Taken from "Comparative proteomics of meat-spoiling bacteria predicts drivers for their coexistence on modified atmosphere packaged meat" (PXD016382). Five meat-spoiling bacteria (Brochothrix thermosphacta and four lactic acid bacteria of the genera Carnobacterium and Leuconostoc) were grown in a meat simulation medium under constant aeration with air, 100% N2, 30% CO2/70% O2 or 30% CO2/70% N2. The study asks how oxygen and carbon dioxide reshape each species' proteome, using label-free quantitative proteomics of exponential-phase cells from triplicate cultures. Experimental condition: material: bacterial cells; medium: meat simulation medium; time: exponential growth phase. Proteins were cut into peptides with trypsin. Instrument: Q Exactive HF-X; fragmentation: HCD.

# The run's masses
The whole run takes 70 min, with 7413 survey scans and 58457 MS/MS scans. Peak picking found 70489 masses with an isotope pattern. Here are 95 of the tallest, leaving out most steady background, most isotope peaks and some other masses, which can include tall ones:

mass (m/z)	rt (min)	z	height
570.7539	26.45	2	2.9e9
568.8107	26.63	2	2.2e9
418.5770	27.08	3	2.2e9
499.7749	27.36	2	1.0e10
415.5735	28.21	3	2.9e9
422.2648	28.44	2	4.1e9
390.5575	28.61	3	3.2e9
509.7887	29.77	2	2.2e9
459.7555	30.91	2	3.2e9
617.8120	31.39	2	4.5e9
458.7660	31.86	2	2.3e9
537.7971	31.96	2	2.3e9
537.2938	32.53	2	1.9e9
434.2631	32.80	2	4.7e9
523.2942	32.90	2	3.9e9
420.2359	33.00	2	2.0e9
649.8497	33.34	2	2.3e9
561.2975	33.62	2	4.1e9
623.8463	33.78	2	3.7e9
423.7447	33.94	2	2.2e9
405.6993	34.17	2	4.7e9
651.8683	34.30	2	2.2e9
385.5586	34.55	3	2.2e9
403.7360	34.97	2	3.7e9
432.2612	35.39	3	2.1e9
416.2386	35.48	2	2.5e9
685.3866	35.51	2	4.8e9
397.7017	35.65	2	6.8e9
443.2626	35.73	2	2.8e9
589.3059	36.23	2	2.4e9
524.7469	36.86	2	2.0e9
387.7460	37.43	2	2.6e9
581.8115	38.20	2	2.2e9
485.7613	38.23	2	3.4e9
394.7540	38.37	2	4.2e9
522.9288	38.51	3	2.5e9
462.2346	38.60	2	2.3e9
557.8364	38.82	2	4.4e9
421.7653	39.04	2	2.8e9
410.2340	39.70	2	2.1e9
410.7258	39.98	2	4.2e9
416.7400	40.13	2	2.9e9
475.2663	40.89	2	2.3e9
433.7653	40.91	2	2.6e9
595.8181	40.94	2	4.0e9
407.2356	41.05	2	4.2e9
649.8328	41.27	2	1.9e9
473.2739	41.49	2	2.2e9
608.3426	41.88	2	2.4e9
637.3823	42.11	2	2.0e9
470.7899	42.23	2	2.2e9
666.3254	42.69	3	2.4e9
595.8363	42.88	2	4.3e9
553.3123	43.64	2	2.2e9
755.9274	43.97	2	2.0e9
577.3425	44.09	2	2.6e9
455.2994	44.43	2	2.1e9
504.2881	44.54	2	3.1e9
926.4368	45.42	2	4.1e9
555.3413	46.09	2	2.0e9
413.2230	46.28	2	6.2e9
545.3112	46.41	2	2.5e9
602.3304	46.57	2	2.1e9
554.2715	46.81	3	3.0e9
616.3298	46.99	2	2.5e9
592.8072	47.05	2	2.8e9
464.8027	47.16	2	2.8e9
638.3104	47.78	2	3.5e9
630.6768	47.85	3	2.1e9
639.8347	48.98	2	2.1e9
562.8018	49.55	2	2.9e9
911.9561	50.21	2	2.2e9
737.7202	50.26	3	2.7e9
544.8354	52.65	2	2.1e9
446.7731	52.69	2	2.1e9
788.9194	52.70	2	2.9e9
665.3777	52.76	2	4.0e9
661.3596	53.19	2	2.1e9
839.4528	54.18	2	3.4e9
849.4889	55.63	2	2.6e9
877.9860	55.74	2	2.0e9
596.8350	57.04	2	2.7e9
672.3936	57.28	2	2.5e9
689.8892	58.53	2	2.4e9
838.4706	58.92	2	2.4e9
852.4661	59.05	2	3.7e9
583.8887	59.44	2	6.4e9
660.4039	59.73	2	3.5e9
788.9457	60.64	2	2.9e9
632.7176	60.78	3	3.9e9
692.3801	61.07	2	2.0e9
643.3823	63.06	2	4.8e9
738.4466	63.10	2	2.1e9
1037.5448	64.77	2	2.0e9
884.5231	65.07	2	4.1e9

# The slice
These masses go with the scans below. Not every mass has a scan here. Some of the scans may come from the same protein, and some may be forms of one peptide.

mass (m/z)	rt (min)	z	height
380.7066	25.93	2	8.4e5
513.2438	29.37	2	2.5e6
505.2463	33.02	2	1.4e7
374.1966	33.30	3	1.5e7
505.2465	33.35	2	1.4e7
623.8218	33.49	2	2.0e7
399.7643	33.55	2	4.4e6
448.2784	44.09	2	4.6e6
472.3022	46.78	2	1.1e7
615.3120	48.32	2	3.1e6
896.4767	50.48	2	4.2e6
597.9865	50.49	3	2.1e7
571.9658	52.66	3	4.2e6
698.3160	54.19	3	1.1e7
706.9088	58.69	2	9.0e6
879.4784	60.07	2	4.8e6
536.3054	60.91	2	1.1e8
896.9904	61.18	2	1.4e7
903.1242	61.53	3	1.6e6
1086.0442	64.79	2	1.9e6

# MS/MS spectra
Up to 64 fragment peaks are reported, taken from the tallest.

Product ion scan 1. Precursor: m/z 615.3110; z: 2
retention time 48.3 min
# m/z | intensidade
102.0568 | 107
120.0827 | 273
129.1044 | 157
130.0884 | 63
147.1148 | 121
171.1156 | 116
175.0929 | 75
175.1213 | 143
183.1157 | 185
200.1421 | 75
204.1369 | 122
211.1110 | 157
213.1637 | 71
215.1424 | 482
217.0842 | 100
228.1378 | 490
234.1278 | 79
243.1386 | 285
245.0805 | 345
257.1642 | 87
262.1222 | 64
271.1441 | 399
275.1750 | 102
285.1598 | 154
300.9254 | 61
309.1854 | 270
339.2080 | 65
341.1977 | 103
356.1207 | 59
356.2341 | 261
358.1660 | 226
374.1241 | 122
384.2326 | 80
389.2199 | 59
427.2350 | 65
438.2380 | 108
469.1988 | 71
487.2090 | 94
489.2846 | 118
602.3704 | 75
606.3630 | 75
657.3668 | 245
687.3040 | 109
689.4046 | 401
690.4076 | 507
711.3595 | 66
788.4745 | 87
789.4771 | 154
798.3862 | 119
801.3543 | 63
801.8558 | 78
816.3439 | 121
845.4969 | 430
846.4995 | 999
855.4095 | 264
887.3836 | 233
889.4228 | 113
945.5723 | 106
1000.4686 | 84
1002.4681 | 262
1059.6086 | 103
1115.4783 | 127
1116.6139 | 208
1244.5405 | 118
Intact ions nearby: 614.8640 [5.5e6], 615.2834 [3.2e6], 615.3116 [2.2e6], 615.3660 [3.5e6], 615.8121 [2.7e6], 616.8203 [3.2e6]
Fragment assignments: 120.0827 [F immonium] | 129.1044 [y1-H2O] | 130.0884 [y1-NH3] | 147.1148 [y1] | 200.1421 [a2] | 211.1110 [b2-NH3] | 228.1378 [b2] | 257.1642 [y2-H2O] | 275.1750 [y2] | 438.2380 [y3] | 711.3595 [y5] | 798.3862 [y6] | 855.4095 [y7] | 1002.4681 [y8]
Interpretation: LNFGSSWYQK - 99%
From: Nuclease SbcCD subunit D (sbcD, A0A2X0QUS5)
Looks chimeric with: IGGGVGVSLSNLR (2+), giving 171.1156 [b2] | 175.1213 [y1] | 285.1598 [b4] | 489.2846 [y4] | 602.3704 [y5] | 689.4046 [y6] | 788.4745 [y7] | 845.4969 [y8]

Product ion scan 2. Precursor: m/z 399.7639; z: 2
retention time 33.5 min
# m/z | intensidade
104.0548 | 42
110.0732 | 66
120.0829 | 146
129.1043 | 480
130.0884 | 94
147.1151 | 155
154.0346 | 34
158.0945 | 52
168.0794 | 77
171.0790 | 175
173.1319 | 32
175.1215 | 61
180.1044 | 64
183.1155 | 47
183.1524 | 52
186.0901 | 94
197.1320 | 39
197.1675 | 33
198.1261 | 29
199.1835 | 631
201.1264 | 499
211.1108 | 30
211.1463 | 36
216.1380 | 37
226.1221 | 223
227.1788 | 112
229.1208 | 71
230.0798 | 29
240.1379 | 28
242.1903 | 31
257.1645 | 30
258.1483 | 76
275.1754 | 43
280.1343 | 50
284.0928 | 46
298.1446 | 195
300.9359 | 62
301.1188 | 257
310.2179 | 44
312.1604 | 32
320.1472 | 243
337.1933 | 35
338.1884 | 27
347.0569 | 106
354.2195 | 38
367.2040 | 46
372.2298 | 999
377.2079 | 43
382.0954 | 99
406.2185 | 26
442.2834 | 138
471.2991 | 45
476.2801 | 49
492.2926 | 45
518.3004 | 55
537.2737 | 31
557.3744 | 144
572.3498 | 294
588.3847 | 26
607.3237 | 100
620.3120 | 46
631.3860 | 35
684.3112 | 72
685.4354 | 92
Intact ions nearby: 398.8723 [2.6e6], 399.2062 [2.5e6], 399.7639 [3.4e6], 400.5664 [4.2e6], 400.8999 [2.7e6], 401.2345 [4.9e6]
Fragment assignments: 129.1043 [y1-H2O] | 130.0884 [y1-NH3] | 147.1151 [y1] | 199.1835 [a2] | 227.1788 [b2] | 257.1645 [y2-H2O] | 258.1483 [y2-NH3] | 275.1754 [y2] | 310.2179 [b3-H2O] | 354.2195 [y3-H2O] | 372.2298 [y3] | 471.2991 [y4] | 572.3498 [y5] | 685.4354 [y6]
Interpretation: IITVPQK - 99%
From: Nuclease SbcCD subunit D (sbcD, A0A2X0QUS5)

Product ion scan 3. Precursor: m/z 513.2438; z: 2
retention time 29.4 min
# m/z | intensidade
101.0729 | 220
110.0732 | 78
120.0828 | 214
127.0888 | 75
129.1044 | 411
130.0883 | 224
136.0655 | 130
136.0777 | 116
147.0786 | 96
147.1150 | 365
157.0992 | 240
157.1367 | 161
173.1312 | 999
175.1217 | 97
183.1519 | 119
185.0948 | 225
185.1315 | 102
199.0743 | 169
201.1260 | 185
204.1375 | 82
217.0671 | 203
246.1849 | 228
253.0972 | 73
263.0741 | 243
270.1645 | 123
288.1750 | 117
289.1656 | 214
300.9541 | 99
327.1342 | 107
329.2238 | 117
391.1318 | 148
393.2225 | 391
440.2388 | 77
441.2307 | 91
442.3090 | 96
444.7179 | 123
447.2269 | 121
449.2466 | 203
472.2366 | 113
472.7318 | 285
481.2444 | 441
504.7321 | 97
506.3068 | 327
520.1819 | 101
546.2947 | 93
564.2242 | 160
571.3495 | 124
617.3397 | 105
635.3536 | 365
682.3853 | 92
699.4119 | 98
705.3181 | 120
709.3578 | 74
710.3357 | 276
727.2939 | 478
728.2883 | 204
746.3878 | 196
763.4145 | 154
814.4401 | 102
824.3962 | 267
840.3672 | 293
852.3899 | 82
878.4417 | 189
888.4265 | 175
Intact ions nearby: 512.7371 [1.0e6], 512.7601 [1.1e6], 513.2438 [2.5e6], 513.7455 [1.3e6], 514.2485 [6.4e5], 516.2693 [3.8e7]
Fragment assignments: 101.0729 [Q immonium] | 129.1044 [y1-H2O] | 130.0883 [y1-NH3] | 147.1150 [y1] | 199.0743 [b2-CH4SO] | 246.1849 [y2] | 263.0741 [b2] | 327.1342 [b3-CH4SO] | 329.2238 [y3-CH4SO] | 391.1318 [b3] | 393.2225 [y3] | 442.3090 [y4-CH4SO] | 481.2444 [p-CH4SO(2+)] | 504.7321 [p-NH3(2+)] | 506.3068 [y4] | 520.1819 [b4] | 571.3495 [y5-CH4SO] | 617.3397 [y5-H2O] | 635.3536 [y5] | 699.4119 [y6-CH4SO] | 746.3878 [y6-NH3] | 763.4145 [y6] | 814.4401 [y7-CH4SO] | 878.4417 [y7]
Interpretation: M(ox)DQEIM(ox)VK - 99%
From: Polyribonucleotide nucleotidyltransferase (pnp, A0A1D2KHP7)

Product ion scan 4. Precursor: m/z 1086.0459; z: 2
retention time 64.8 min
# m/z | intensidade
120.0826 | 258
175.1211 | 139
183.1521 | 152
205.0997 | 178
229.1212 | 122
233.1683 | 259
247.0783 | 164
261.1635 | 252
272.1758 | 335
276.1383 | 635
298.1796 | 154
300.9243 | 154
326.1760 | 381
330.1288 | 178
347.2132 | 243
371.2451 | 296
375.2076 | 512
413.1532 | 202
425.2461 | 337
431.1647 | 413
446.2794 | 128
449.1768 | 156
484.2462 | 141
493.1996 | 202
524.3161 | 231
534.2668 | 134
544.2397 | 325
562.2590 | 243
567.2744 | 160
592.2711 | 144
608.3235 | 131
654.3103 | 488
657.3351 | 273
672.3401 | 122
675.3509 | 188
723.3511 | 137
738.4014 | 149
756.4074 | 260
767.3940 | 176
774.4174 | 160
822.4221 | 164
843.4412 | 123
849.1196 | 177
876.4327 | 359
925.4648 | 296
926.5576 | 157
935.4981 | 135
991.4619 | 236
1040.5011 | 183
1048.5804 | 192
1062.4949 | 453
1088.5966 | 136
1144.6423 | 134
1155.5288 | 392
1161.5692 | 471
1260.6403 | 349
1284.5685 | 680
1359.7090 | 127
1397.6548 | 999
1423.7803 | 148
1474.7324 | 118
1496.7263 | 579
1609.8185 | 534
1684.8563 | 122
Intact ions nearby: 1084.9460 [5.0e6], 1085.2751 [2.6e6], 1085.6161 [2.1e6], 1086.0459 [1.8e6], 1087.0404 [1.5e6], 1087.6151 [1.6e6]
Fragment assignments: 120.0826 [F immonium] | 175.1211 [y1] | 247.0783 [b2] | 431.1647 [b4-H2O] | 449.1768 [b4] | 534.2668 [a5] | 562.2590 [b5] | 567.2744 [y4] | 654.3103 [y5] | 657.3351 [b6-H2O] | 675.3509 [b6] | 756.4074 [b7-H2O] | 767.3940 [y6] | 774.4174 [b7] | 925.4648 [y8] | 1040.5011 [y9] | 1155.5288 [y10] | 1284.5685 [y11] | 1397.6548 [y12] | 1496.7263 [y13] | 1609.8185 [y14]
Interpretation: MDTTILVIEDDSAISNFMR - 90%
From: DNA-binding response regulator in two-component regulatory system with KdpD (kdpE, A0A2X0QFK5)

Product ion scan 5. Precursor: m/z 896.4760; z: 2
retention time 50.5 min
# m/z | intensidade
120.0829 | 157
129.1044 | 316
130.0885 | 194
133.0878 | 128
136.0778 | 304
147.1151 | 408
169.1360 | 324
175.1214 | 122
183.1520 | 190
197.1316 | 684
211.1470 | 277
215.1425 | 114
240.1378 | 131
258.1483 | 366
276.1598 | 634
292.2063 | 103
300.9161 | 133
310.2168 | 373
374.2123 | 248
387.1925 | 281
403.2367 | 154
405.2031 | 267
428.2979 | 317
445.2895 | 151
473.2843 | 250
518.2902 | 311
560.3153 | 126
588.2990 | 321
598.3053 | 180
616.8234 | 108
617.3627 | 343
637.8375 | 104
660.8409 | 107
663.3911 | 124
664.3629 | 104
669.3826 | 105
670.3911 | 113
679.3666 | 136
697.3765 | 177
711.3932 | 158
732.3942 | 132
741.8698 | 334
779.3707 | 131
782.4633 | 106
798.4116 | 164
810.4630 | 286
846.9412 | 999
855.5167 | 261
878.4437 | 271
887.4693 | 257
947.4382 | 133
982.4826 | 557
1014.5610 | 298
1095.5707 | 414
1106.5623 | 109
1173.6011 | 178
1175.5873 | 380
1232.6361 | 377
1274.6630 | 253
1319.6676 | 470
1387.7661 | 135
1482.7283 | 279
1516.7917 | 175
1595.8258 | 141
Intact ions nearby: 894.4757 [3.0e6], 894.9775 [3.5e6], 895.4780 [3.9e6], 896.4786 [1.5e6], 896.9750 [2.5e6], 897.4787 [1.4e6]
Fragment assignments: 129.1044 [y1-H2O] | 130.0885 [y1-NH3] | 136.0778 [Y immonium] | 147.1151 [y1] | 169.1360 [a2] | 183.1520 [internal PI-CO] | 197.1316 [b2] | 211.1470 [internal PI] | 258.1483 [y2-H2O] | 276.1598 [y2] | 292.2063 [b3-H2O] | 310.2168 [b3] | 374.2123 [internal PIY] | 387.1925 [y3-H2O] | 405.2031 [y3] | 445.2895 [a4] | 473.2843 [b4] | 518.2902 [y4] | 560.3153 [b5] | 588.2990 [b10(2+)] | 598.3053 [internal PIYSH] | 616.8234 [y10(2+)] | 617.3627 [y5] | 637.8375 [b11(2+)] | 669.3826 [a6] | 679.3666 [b6-H2O] | 697.3765 [b6] | 711.3932 [internal PIYSHL] | 732.3942 [y6] | 741.8698 [y12(2+)] | 782.4633 [a7] | 798.4116 [y13(2+)] | 810.4630 [b7] | 846.9412 [y14(2+)] | 887.4693 [p-H2O(2+)] | 982.4826 [y8] | 1095.5707 [y9] | 1175.5873 [b10] | 1232.6361 [y10] | 1274.6630 [b11] | 1319.6676 [y11] | 1482.7283 [y12] | 1516.7917 [b13] | 1595.8258 [y13]
Interpretation: VPIYSHLSYDVLEEK - 99%
From: Pantothenate kinase (coaA, A0A1D2KVT5)

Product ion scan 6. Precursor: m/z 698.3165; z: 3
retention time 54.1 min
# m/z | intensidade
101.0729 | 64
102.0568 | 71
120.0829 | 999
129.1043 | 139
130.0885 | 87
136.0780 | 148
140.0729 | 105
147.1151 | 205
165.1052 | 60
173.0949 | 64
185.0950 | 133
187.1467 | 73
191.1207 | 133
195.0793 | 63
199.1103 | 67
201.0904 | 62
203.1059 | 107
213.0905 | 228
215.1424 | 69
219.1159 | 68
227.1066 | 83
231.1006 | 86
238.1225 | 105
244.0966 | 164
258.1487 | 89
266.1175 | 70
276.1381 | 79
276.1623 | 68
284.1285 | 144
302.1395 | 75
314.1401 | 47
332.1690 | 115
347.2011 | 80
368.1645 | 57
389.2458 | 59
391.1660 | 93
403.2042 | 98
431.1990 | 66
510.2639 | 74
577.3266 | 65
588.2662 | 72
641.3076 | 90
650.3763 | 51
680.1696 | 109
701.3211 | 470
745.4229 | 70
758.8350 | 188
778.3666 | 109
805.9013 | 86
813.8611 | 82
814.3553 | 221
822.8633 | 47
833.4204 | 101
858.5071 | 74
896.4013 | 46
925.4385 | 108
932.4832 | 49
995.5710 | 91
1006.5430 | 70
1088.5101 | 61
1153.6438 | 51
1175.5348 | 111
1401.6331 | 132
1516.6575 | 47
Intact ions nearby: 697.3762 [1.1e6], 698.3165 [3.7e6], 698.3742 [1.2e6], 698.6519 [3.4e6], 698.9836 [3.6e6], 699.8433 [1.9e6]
Fragment assignments: 101.0729 [Q immonium] | 102.0568 [a1] | 120.0829 [F immonium] | 129.1043 [y1-H2O] | 130.0885 [y1-NH3] | 136.0780 [Y immonium] | 147.1151 [y1] | 173.0949 [internal TA] | 191.1207 [internal AF-CO] | 199.1103 [internal PE-CO] | 201.0904 [internal AE] | 203.1059 [a2] | 213.0905 [b2-H2O] | 219.1159 [internal AF] | 227.1066 [internal PE] | 231.1006 [b2] | 244.0966 [internal QD] | 258.1487 [y2-H2O] | 276.1381 [internal FQ] | 276.1623 [y2] | 284.1285 [b3-H2O] | 302.1395 [b3] | 314.1401 [internal PES] | 347.2011 [y3] | 391.1660 [internal FQD] | 431.1990 [b4-H2O] | 510.2639 [y4] | 588.2662 [y9(2+)] | 641.3076 [y5] | 701.3211 [y11(2+)] | 758.8350 [y12(2+)] | 778.3666 [y6] | 813.8611 [y13-H2O(2+)] | 814.3553 [y13-NH3(2+)] | 822.8633 [y13(2+)] | 896.4013 [y14(2+)] | 925.4385 [y7] | 1088.5101 [y8] | 1175.5348 [y9] | 1401.6331 [y11] | 1516.6575 [y12]
Interpretation: ETAFQDPESYFHMYAEK - 99%
From: Pantothenate kinase (coaA, A0A1D2KVT5)

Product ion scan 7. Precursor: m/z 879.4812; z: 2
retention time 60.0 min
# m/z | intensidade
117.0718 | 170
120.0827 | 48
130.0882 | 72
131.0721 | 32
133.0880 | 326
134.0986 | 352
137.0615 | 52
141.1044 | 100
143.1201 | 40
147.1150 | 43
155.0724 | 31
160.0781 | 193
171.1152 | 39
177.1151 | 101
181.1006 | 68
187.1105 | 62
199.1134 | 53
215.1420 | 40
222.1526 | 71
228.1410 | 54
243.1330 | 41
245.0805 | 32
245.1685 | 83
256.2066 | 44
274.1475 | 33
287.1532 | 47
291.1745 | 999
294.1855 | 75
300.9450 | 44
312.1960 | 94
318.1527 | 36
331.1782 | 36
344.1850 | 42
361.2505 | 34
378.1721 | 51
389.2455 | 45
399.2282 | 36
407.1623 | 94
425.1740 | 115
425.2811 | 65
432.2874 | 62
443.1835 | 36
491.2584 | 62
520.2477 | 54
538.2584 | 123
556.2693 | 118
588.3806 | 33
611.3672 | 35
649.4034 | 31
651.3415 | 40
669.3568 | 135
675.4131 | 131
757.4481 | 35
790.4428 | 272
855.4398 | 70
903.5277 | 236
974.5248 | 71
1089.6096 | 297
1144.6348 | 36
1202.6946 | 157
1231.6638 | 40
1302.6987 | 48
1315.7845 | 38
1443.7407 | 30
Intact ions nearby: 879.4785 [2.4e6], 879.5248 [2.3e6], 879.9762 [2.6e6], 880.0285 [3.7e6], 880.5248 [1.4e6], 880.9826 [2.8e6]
Fragment assignments: no assignments
Interpretation: unknown

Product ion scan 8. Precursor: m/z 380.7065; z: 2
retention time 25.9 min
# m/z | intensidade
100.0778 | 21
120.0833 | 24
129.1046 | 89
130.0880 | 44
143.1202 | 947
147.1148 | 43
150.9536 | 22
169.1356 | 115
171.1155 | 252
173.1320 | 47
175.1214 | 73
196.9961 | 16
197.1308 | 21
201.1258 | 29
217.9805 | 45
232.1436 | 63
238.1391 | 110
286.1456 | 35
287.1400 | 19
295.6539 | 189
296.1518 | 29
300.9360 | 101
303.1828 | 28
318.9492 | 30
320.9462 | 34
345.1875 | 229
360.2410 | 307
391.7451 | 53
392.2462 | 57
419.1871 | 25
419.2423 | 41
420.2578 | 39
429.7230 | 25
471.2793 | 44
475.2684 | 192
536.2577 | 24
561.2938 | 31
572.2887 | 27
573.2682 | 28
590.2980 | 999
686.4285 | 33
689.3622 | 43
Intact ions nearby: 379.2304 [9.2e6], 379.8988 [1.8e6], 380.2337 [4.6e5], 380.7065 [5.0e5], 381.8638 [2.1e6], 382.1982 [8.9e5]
Fragment assignments: 143.1202 [a2] | 171.1155 [b2] | 175.1214 [y1] | 232.1436 [y2] | 238.1391 [y4(2+)] | 286.1456 [b3] | 287.1400 [y5-NH3(2+)] | 295.6539 [y5(2+)] | 345.1875 [y6(2+)] | 360.2410 [y3] | 475.2684 [y4] | 572.2887 [y5-H2O] | 573.2682 [y5-NH3] | 590.2980 [y5] | 689.3622 [y6]
Interpretation: AVDDKGR - 99%
From: Polyribonucleotide nucleotidyltransferase (pnp, A0A1D2KHP7)

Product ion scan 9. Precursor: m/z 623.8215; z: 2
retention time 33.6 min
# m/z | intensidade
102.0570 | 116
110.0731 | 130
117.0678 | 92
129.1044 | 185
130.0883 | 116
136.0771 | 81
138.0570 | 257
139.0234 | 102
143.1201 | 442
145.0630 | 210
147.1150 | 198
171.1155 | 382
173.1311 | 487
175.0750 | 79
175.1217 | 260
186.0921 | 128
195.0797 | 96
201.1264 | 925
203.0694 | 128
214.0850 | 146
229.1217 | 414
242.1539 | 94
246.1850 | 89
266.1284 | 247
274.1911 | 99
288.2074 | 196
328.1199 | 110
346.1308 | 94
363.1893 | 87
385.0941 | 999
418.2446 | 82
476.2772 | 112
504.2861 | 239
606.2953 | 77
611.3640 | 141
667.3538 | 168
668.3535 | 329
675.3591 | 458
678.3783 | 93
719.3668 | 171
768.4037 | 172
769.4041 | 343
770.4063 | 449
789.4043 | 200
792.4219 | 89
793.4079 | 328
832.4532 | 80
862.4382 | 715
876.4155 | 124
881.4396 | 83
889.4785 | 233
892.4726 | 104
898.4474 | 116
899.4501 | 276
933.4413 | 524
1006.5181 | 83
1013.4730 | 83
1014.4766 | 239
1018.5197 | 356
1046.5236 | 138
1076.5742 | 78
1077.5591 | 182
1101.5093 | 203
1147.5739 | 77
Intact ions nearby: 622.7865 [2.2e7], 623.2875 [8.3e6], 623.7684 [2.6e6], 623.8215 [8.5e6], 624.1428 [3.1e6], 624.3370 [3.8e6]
Fragment assignments: 102.0570 [E immonium] | 129.1044 [y1-H2O] | 130.0883 [y1-NH3] | 147.1150 [y1] | 201.1264 [a2] | 229.1217 [b2] | 246.1850 [y2] | 476.2772 [y4] | 719.3668 [y6] | 832.4532 [y7] | 889.4785 [y8] | 1018.5197 [y9] | 1147.5739 [y10]
Interpretation: VEEGLNETEVK - 99%
From: Lysis protein (CNY62_08110, A0A291BYU3)
Looks chimeric with: AVANVNTTISEK (2+), giving 171.1155 [b2] | 242.1539 [b3] | 678.3783 [y6] | 792.4219 [y7] | 1076.5742 [y10]

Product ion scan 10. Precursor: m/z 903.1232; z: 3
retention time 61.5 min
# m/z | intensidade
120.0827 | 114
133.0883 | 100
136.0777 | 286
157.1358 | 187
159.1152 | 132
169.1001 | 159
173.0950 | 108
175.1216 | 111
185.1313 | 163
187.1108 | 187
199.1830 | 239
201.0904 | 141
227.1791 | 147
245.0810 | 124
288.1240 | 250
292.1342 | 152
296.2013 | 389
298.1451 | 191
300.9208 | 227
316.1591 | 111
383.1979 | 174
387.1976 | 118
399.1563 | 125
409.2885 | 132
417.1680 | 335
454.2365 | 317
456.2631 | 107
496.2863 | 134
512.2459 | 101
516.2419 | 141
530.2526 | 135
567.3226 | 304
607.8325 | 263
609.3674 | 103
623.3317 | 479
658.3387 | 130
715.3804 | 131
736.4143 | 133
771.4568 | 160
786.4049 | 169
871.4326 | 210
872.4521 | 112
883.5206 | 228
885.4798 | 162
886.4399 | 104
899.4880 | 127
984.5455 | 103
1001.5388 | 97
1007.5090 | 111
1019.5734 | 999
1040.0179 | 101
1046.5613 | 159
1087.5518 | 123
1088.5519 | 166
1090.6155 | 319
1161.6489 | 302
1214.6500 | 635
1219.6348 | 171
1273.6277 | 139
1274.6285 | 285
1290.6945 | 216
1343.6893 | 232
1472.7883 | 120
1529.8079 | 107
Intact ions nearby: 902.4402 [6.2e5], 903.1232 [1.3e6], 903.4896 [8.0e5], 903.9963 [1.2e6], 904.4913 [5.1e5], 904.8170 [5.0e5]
Fragment assignments: 120.0827 [F immonium] | 136.0777 [Y immonium] | 159.1152 [a2] | 169.1001 [b2-H2O] | 187.1108 [b2] | 288.1240 [internal SEA] | 298.1451 [b3-H2O] | 316.1591 [b3] | 387.1976 [b4] | 417.1680 [internal SEAE] | 456.2631 [y4] | 516.2419 [b5] | 607.8325 [y11(2+)] | 658.3387 [y6] | 786.4049 [y7] | 886.4399 [b9] | 899.4880 [y8] | 1046.5613 [y9] | 1087.5518 [y20-NH3(2+)] | 1214.6500 [y11] | 1343.6893 [y12] | 1529.8079 [y14]
Interpretation: VSEAEIDAAYQSVEPAFIQAMTHAK at M+1 - 90%
From: Histidinol dehydrogenase (hisD, A0A1D2LKB4)

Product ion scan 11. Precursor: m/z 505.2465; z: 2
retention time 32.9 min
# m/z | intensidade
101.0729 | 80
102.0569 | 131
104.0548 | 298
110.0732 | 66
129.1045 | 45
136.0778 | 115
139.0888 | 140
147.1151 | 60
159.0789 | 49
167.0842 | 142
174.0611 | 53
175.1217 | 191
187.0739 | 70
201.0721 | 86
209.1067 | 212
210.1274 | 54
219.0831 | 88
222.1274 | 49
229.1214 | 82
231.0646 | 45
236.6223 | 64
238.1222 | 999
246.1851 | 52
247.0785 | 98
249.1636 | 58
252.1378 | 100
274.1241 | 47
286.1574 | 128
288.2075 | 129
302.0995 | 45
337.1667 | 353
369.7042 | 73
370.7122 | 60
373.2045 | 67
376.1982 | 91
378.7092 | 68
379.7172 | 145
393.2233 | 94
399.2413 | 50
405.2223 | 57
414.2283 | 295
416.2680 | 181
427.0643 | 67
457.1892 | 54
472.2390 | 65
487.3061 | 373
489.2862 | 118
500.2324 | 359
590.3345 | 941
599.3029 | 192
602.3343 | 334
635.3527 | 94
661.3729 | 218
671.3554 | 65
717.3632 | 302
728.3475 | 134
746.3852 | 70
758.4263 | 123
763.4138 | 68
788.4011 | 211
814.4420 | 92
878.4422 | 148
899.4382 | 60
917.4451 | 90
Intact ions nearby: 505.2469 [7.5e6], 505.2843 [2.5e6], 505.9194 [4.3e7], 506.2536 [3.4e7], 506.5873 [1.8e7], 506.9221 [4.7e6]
Relative to scan 3, this peptide measures about 15.99 Da lighter. Recurring here: scan 3's y1, y2, y3, y5, y6 and y7. Moved by the same mass: that scan's b2 to 247.0785.
Fragment assignments: 101.0729 [Q immonium] | 102.0569 [E immonium] | 104.0548 [M immonium] | 129.1045 [y1-H2O] | 147.1151 [y1] | 219.0831 [a2] | 246.1851 [y2] | 247.0785 [b2] | 373.2045 [y6-H2O(2+)] | 376.1982 [y3-NH3] | 393.2233 [y3] | 489.2862 [y4-NH3] | 635.3527 [y5] | 746.3852 [y6-NH3] | 763.4138 [y6] | 814.4420 [y7-CH4SO] | 878.4422 [y7]
Interpretation: MDQEIM(ox)VK - 90%
From: Polyribonucleotide nucleotidyltransferase (pnp, A0A1D2KHP7)
Looks chimeric with: AHQYVEADDAQLR (3+), giving 175.1217 [y1] | 209.1067 [b2] | 288.2075 [y2] | 337.1667 [b3] | 416.2680 [y3] | 487.3061 [y4] | 500.2324 [b4] | 599.3029 [b5] | 602.3343 [y5] | 717.3632 [y6] | 728.3475 [b6] | 788.4011 [y7] | 917.4451 [y8]

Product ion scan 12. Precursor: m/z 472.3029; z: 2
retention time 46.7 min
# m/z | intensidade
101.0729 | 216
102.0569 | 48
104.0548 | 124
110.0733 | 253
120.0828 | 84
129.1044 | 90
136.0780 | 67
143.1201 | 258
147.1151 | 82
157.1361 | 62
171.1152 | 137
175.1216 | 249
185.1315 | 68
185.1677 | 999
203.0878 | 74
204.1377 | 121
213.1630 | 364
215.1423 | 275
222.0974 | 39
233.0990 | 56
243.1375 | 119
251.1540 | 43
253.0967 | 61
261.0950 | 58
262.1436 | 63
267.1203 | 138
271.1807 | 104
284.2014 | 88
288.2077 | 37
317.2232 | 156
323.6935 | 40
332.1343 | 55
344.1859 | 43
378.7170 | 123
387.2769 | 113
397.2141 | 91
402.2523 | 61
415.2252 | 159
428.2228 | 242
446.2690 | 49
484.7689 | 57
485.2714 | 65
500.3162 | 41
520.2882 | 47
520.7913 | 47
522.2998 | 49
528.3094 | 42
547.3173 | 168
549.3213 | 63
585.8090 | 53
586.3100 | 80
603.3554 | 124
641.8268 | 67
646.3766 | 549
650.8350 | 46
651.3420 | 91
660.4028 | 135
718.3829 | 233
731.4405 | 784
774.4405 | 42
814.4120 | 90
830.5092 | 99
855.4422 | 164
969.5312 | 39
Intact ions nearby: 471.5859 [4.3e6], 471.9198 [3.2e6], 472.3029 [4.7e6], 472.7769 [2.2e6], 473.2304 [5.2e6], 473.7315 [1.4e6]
Fragment assignments: 102.0569 [E immonium] | 129.1044 [y1-H2O] | 147.1151 [y1] | 185.1677 [a2] | 204.1377 [y2] | 213.1630 [b2] | 284.2014 [b3] | 317.2232 [y3] | 344.1859 [internal LTE] | 415.2252 [internal ALTE] | 446.2690 [y4] | 547.3173 [y5] | 660.4028 [y6] | 731.4405 [y7] | 830.5092 [y8]
Interpretation: LVALTEIGK - 99%
From: Lysis protein (CNY62_08110, A0A291BYU3)
Looks chimeric with: IEMALHDTDVLR (3+), giving 175.1216 [y1] | 243.1375 [b2] | 288.2077 [y2] | 387.2769 [y3] | 603.3554 [y5] | 718.3829 [y6] | 855.4422 [y7]

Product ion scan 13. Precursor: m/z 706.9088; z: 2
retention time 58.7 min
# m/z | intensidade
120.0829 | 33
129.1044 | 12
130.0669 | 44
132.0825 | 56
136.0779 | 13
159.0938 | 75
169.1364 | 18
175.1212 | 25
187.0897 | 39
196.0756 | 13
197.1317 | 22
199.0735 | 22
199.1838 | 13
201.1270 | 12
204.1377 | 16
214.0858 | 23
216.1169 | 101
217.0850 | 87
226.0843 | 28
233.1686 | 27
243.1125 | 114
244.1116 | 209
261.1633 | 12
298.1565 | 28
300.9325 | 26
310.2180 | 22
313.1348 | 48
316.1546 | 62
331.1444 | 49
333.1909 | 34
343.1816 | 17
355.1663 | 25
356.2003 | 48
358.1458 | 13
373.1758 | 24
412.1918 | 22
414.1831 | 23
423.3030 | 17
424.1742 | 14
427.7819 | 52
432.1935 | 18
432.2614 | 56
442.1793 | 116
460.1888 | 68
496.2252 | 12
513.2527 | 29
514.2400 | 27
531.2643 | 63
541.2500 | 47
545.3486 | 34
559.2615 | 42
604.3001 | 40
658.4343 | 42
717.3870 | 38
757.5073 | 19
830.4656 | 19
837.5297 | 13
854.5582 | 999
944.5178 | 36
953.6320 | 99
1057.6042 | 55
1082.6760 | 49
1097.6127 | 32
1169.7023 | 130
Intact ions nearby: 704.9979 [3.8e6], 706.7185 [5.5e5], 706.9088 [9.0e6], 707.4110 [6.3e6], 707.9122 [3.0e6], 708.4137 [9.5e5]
Fragment assignments: 159.0938 [W immonium] | 169.1364 [internal VP-CO] | 175.1212 [y1] | 197.1317 [internal VP] | 199.0735 [internal SE-H2O] | 216.1169 [a2] | 217.0850 [internal SE] | 244.1116 [b2] | 310.2180 [internal PVL] | 313.1348 [b3-H2O] | 316.1546 [internal SEV] | 331.1444 [b3] | 333.1909 [y3] | 423.3030 [internal PVLI] | 427.7819 [y8(2+)] | 432.1935 [a4] | 432.2614 [y4] | 442.1793 [b4-H2O] | 460.1888 [b4] | 531.2643 [a5] | 541.2500 [b5-H2O] | 545.3486 [y5] | 559.2615 [b5] | 658.4343 [y6] | 757.5073 [y7] | 837.5297 [y8-NH3] | 854.5582 [y8] | 953.6320 [y9] | 1082.6760 [y10] | 1169.7023 [y11]
Interpretation: GWSEVPVLIVSAR - 99%
From: DNA-binding response regulator in two-component regulatory system with KdpD (kdpE, A0A2X0QFK5)
Looks chimeric with: NQILNIIGDVEGK (2+), giving 204.1377 [y2] | 243.1125 [b2] | 356.2003 [b3] | 604.3001 [y6] | 717.3870 [y7] | 944.5178 [y9] | 1057.6042 [y10]

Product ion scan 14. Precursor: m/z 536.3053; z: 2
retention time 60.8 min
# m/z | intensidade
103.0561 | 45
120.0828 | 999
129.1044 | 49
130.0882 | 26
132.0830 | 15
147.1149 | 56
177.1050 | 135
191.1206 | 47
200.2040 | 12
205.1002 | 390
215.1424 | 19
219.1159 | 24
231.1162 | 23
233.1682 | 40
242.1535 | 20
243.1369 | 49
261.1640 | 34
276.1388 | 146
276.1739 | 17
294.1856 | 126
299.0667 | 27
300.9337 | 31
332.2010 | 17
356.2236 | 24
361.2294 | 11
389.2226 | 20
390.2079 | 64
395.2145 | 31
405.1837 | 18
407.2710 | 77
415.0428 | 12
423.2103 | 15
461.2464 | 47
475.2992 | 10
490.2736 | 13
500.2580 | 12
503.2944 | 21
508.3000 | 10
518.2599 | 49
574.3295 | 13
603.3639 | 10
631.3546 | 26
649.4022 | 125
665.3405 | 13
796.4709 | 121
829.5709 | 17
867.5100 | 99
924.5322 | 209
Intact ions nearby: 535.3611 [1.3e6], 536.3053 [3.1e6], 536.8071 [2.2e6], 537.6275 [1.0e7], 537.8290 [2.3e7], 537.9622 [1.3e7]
Fragment assignments: 120.0828 [F immonium] | 129.1044 [y1-H2O] | 130.0882 [y1-NH3] | 147.1149 [y1] | 177.1050 [a2] | 191.1206 [internal AF-CO] | 205.1002 [b2] | 215.1424 [internal IE-CO] | 219.1159 [internal AF] | 233.1682 [internal FI-CO] | 243.1369 [internal IE] | 261.1640 [internal FI] | 276.1388 [b3] | 276.1739 [y2-H2O] | 294.1856 [y2] | 332.2010 [internal AFI] | 356.2236 [internal IEI] | 389.2226 [internal GAFI] | 390.2079 [internal FIE] | 395.2145 [a4] | 407.2710 [y3] | 423.2103 [b4] | 461.2464 [internal AFIE] | 503.2944 [internal FIEI] | 649.4022 [y5] | 665.3405 [b6] | 796.4709 [y6] | 867.5100 [y7] | 924.5322 [y8]
Interpretation: FGAFIEIFK - 99%
From: Polyribonucleotide nucleotidyltransferase (pnp, A0A1D2KHP7)

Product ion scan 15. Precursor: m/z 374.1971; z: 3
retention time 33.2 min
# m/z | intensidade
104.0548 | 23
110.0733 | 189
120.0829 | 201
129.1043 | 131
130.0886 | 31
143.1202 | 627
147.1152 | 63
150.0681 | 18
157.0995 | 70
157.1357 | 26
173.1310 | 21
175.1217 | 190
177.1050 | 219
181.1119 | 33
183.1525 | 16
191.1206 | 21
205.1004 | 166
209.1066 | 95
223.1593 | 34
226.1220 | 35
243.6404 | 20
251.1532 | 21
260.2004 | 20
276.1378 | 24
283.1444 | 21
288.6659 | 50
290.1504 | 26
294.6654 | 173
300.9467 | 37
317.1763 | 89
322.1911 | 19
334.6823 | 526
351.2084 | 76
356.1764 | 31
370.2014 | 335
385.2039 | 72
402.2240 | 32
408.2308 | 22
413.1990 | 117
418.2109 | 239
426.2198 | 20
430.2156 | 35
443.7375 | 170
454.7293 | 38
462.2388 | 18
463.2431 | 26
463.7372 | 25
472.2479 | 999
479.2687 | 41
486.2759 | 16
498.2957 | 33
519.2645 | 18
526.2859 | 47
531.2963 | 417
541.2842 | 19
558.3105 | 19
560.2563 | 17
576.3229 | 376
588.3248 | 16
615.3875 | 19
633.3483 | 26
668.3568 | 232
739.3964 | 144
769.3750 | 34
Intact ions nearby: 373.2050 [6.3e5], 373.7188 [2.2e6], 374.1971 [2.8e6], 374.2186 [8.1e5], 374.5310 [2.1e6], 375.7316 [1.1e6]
Fragment assignments: no assignments
Interpretation: unknown

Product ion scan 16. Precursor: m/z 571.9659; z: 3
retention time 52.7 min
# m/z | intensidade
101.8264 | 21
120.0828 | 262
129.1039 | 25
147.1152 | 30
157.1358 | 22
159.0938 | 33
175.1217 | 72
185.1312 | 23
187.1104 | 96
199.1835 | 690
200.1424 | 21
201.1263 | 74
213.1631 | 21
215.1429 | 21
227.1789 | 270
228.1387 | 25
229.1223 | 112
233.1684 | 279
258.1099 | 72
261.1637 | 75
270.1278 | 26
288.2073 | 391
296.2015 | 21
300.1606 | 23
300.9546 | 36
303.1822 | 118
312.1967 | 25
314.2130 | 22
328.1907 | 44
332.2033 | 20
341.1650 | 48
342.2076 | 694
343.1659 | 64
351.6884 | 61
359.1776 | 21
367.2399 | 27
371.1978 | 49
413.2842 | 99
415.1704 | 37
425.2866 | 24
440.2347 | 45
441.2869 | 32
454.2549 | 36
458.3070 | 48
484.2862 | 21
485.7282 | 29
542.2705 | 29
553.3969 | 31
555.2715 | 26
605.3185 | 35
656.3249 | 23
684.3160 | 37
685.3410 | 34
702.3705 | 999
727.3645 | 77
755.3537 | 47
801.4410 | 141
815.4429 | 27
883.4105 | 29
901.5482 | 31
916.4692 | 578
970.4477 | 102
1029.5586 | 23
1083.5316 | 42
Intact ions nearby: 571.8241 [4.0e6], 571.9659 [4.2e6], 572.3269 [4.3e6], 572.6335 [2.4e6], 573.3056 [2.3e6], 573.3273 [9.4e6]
Fragment assignments: 120.0828 [F immonium] | 175.1217 [y1] | 233.1684 [a2] | 261.1637 [b2] | 303.1822 [y2] | 332.2033 [b3] | 485.7282 [y8(2+)] | 542.2705 [y9(2+)] | 555.2715 [y4] | 656.3249 [y11(2+)] | 684.3160 [y5] | 727.3645 [y13(2+)] | 755.3537 [y6] | 883.4105 [y7] | 970.4477 [y8] | 1083.5316 [y9]
Interpretation: FIAADLLSQAEHDQR - 99%
From: Histidinol dehydrogenase (hisD, A0A1D2LKB4)

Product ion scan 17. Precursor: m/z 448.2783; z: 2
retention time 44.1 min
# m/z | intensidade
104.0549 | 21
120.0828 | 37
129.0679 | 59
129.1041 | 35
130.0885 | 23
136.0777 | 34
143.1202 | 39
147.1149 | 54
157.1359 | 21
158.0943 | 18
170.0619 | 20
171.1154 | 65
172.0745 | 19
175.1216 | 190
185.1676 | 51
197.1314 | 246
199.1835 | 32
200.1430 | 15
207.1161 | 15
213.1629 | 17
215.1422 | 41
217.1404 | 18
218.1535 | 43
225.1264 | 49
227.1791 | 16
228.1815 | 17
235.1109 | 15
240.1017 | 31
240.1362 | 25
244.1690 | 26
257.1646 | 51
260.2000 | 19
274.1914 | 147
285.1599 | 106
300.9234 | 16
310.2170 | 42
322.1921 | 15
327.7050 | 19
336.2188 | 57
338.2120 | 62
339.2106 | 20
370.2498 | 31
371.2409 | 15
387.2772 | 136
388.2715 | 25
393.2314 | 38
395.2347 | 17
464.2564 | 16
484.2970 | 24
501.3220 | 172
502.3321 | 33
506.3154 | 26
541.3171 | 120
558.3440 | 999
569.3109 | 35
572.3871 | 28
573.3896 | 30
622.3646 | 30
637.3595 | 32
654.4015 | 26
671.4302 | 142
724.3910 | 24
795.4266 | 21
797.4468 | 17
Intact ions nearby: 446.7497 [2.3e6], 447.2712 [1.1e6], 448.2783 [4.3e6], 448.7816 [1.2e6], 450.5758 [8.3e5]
Fragment assignments: 143.1202 [internal IG-CO] | 158.0943 [y1-NH3] | 171.1154 [internal IG] | 172.0745 [internal GN] | 175.1216 [y1] | 185.1676 [internal IV-CO] | 197.1314 [a2] | 199.1835 [internal II-CO] | 207.1161 [b2-H2O] | 213.1629 [internal IV] | 225.1264 [b2] | 227.1791 [internal II] | 257.1646 [y2-NH3] | 274.1914 [y2] | 285.1599 [internal IGN] | 310.2170 [a3] | 327.7050 [y6-NH3(2+)] | 336.2188 [y6(2+)] | 338.2120 [b3] | 370.2498 [y3-NH3] | 387.2772 [y3] | 395.2347 [b4] | 484.2970 [y4-NH3] | 501.3220 [y4] | 541.3171 [y5-NH3] | 558.3440 [y5] | 622.3646 [b6] | 654.4015 [y6-NH3] | 671.4302 [y6]
Interpretation: (pyro)-EIIGNIVR - 75%
From: Polyribonucleotide nucleotidyltransferase (pnp, A0A1D2KHP7), if the peptide is right

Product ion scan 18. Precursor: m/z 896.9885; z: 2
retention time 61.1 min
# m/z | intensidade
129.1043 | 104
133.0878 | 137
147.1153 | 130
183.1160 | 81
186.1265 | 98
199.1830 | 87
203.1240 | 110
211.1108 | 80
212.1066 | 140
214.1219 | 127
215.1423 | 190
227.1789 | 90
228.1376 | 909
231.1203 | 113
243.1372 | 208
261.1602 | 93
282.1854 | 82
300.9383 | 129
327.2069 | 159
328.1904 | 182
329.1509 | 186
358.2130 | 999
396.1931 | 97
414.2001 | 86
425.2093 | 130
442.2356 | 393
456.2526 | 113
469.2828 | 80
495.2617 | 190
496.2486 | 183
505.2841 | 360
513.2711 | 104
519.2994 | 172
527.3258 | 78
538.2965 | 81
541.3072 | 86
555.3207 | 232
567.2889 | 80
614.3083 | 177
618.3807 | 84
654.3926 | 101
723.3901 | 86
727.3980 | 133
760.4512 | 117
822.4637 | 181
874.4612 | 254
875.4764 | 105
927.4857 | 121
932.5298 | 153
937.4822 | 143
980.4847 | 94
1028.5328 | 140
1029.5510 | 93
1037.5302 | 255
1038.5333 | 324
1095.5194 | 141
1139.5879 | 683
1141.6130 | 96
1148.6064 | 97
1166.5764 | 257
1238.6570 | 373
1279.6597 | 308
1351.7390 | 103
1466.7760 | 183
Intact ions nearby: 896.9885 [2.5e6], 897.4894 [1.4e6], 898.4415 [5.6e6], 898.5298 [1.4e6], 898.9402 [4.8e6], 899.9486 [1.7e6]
Fragment assignments: 129.1043 [y1-H2O] | 147.1153 [y1] | 186.1265 [internal NV-CO] | 211.1108 [b2-NH3] | 212.1066 [internal PN] | 214.1219 [internal NV] | 228.1376 [b2] | 261.1602 [y2] | 327.2069 [b3] | 328.1904 [internal VDL] | 329.1509 [internal NVD] | 358.2130 [y3] | 425.2093 [b4-NH3] | 442.2356 [b4] | 505.2841 [y4] | 527.3258 [a5] | 538.2965 [b5-NH3] | 555.3207 [b5] | 654.3926 [b6] | 822.4637 [y7] | 937.4822 [y8] | 1028.5328 [b10] | 1038.5333 [y9] | 1139.5879 [y10] | 1238.6570 [y11] | 1351.7390 [y12] | 1466.7760 [y13]
Interpretation: LNVDLVTTDGFLFPNK - 99%
From: Pantothenate kinase (coaA, A0A1D2KVT5)
Looks chimeric with: EGLNVLEYFISSHGAR (2+), giving 513.2711 [b5] | 614.3083 [y6] | 727.3980 [y7] | 874.4612 [y8] | 1037.5302 [y9] | 1166.5764 [y10] | 1279.6597 [y11]

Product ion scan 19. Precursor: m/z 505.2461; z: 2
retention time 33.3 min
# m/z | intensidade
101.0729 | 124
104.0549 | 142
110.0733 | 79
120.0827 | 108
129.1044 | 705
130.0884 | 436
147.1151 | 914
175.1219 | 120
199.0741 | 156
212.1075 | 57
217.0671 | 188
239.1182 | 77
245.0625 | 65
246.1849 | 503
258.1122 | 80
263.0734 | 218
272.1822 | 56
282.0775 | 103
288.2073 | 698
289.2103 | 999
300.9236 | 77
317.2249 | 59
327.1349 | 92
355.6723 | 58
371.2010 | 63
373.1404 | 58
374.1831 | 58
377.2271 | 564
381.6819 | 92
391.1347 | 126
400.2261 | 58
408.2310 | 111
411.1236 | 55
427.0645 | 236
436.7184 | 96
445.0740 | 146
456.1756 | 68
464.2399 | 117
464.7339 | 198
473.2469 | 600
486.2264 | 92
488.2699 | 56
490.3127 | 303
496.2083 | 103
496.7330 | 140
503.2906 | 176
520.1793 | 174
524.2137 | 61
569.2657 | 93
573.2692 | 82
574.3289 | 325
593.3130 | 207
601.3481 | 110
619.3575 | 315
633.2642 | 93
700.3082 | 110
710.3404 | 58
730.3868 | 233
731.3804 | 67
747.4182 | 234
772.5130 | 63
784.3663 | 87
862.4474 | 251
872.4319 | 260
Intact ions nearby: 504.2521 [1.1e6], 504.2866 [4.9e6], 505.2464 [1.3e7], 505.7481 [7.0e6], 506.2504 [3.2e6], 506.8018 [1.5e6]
Against scan 3, the neutral mass is about 16.00 Da lighter. The peaks in common include scan 3's b2, b3, b4, y1 and y2. Moved by the same mass: scan 3's y3 to 377.2271, y4 to 490.3127, y5 to 619.3575, y6 to 747.4182, y7 to 862.4474.
Fragment assignments: 101.0729 [Q immonium] | 104.0549 [M immonium] | 129.1044 [y1-H2O] | 130.0884 [y1-NH3] | 147.1151 [y1] | 199.0741 [b2-CH4SO] | 245.0625 [b2-H2O] | 246.1849 [y2] | 263.0734 [b2] | 327.1349 [b3-CH4SO] | 371.2010 [internal QEI] | 373.1404 [internal DQE] | 374.1831 [internal EIM] | 377.2271 [y3] | 391.1347 [b3] | 456.1756 [b4-CH4SO] | 473.2469 [p-CH4SO(2+)] | 486.2264 [internal DQEI] | 490.3127 [y4] | 496.7330 [p-NH3(2+)] | 520.1793 [b4] | 569.2657 [b5-CH4SO] | 601.3481 [y5-H2O] | 619.3575 [y5] | 633.2642 [b5] | 700.3082 [b6-CH4SO] | 730.3868 [y6-NH3] | 747.4182 [y6] | 862.4474 [y7]
Interpretation: M(ox)DQEIMVK - 99%
From: Polyribonucleotide nucleotidyltransferase (pnp, A0A1D2KHP7)

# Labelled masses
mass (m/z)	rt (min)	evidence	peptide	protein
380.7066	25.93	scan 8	AVDDKGR	pnp
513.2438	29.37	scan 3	M(ox)DQEIM(ox)VK	pnp
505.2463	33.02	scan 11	MDQEIM(ox)VK	pnp
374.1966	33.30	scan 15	not assigned	-
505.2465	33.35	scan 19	M(ox)DQEIMVK	pnp
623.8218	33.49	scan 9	VEEGLNETEVK	Lysis protein (A0A291BYU3)
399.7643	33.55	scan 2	IITVPQK	sbcD
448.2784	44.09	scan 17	(pyro)-EIIGNIVR (uncertain)	pnp, if the peptide is right
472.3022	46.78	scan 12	LVALTEIGK	Lysis protein (A0A291BYU3)
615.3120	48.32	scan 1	LNFGSSWYQK	sbcD
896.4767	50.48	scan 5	VPIYSHLSYDVLEEK	coaA
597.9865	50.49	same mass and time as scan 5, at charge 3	VPIYSHLSYDVLEEK	coaA
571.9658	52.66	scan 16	FIAADLLSQAEHDQR	hisD
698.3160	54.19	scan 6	ETAFQDPESYFHMYAEK	coaA
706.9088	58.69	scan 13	GWSEVPVLIVSAR	kdpE
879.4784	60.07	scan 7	not assigned	-
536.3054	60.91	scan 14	FGAFIEIFK	pnp
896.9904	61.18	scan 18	LNVDLVTTDGFLFPNK	coaA
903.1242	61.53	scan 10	VSEAEIDAAYQSVEPAFIQAMTHAK at M+1	hisD
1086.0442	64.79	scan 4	MDTTILVIEDDSAISNFMR	kdpE

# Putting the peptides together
- Scans 1 and 2: 2 peptides of Nuclease SbcCD subunit D (sbcD, A0A2X0QUS5). These scans cover residues 91-100 and 252-258 of its 383 residues.
- Scans 3, 8, 11, 14 and 19: 3 peptides of Polyribonucleotide nucleotidyltransferase (pnp, A0A1D2KHP7). These scans cover residues 639-647, 672-679 and 682-688 of its 703 residues. Scan 17 may belong here too.
- Scans 4 and 13: 2 peptides of DNA-binding response regulator in two-component regulatory system with KdpD (kdpE, A0A2X0QFK5). These scans cover residues 1-19 and 70-82 of its 228 residues.
- Scans 5, 6 and 18: 3 peptides of Pantothenate kinase (coaA, A0A1D2KVT5). These scans cover residues 113-128, 166-180 and 238-254 of its 305 residues.
- Scans 9 and 12: 2 peptides of Lysis protein (CNY62_08110, A0A291BYU3). These scans cover residues 149-157 and 185-195 of its 210 residues.
- Scans 10 and 16: 2 peptides of Histidinol dehydrogenase (hisD, A0A1D2LKB4). These scans cover residues 65-89 and 248-262 of its 428 residues.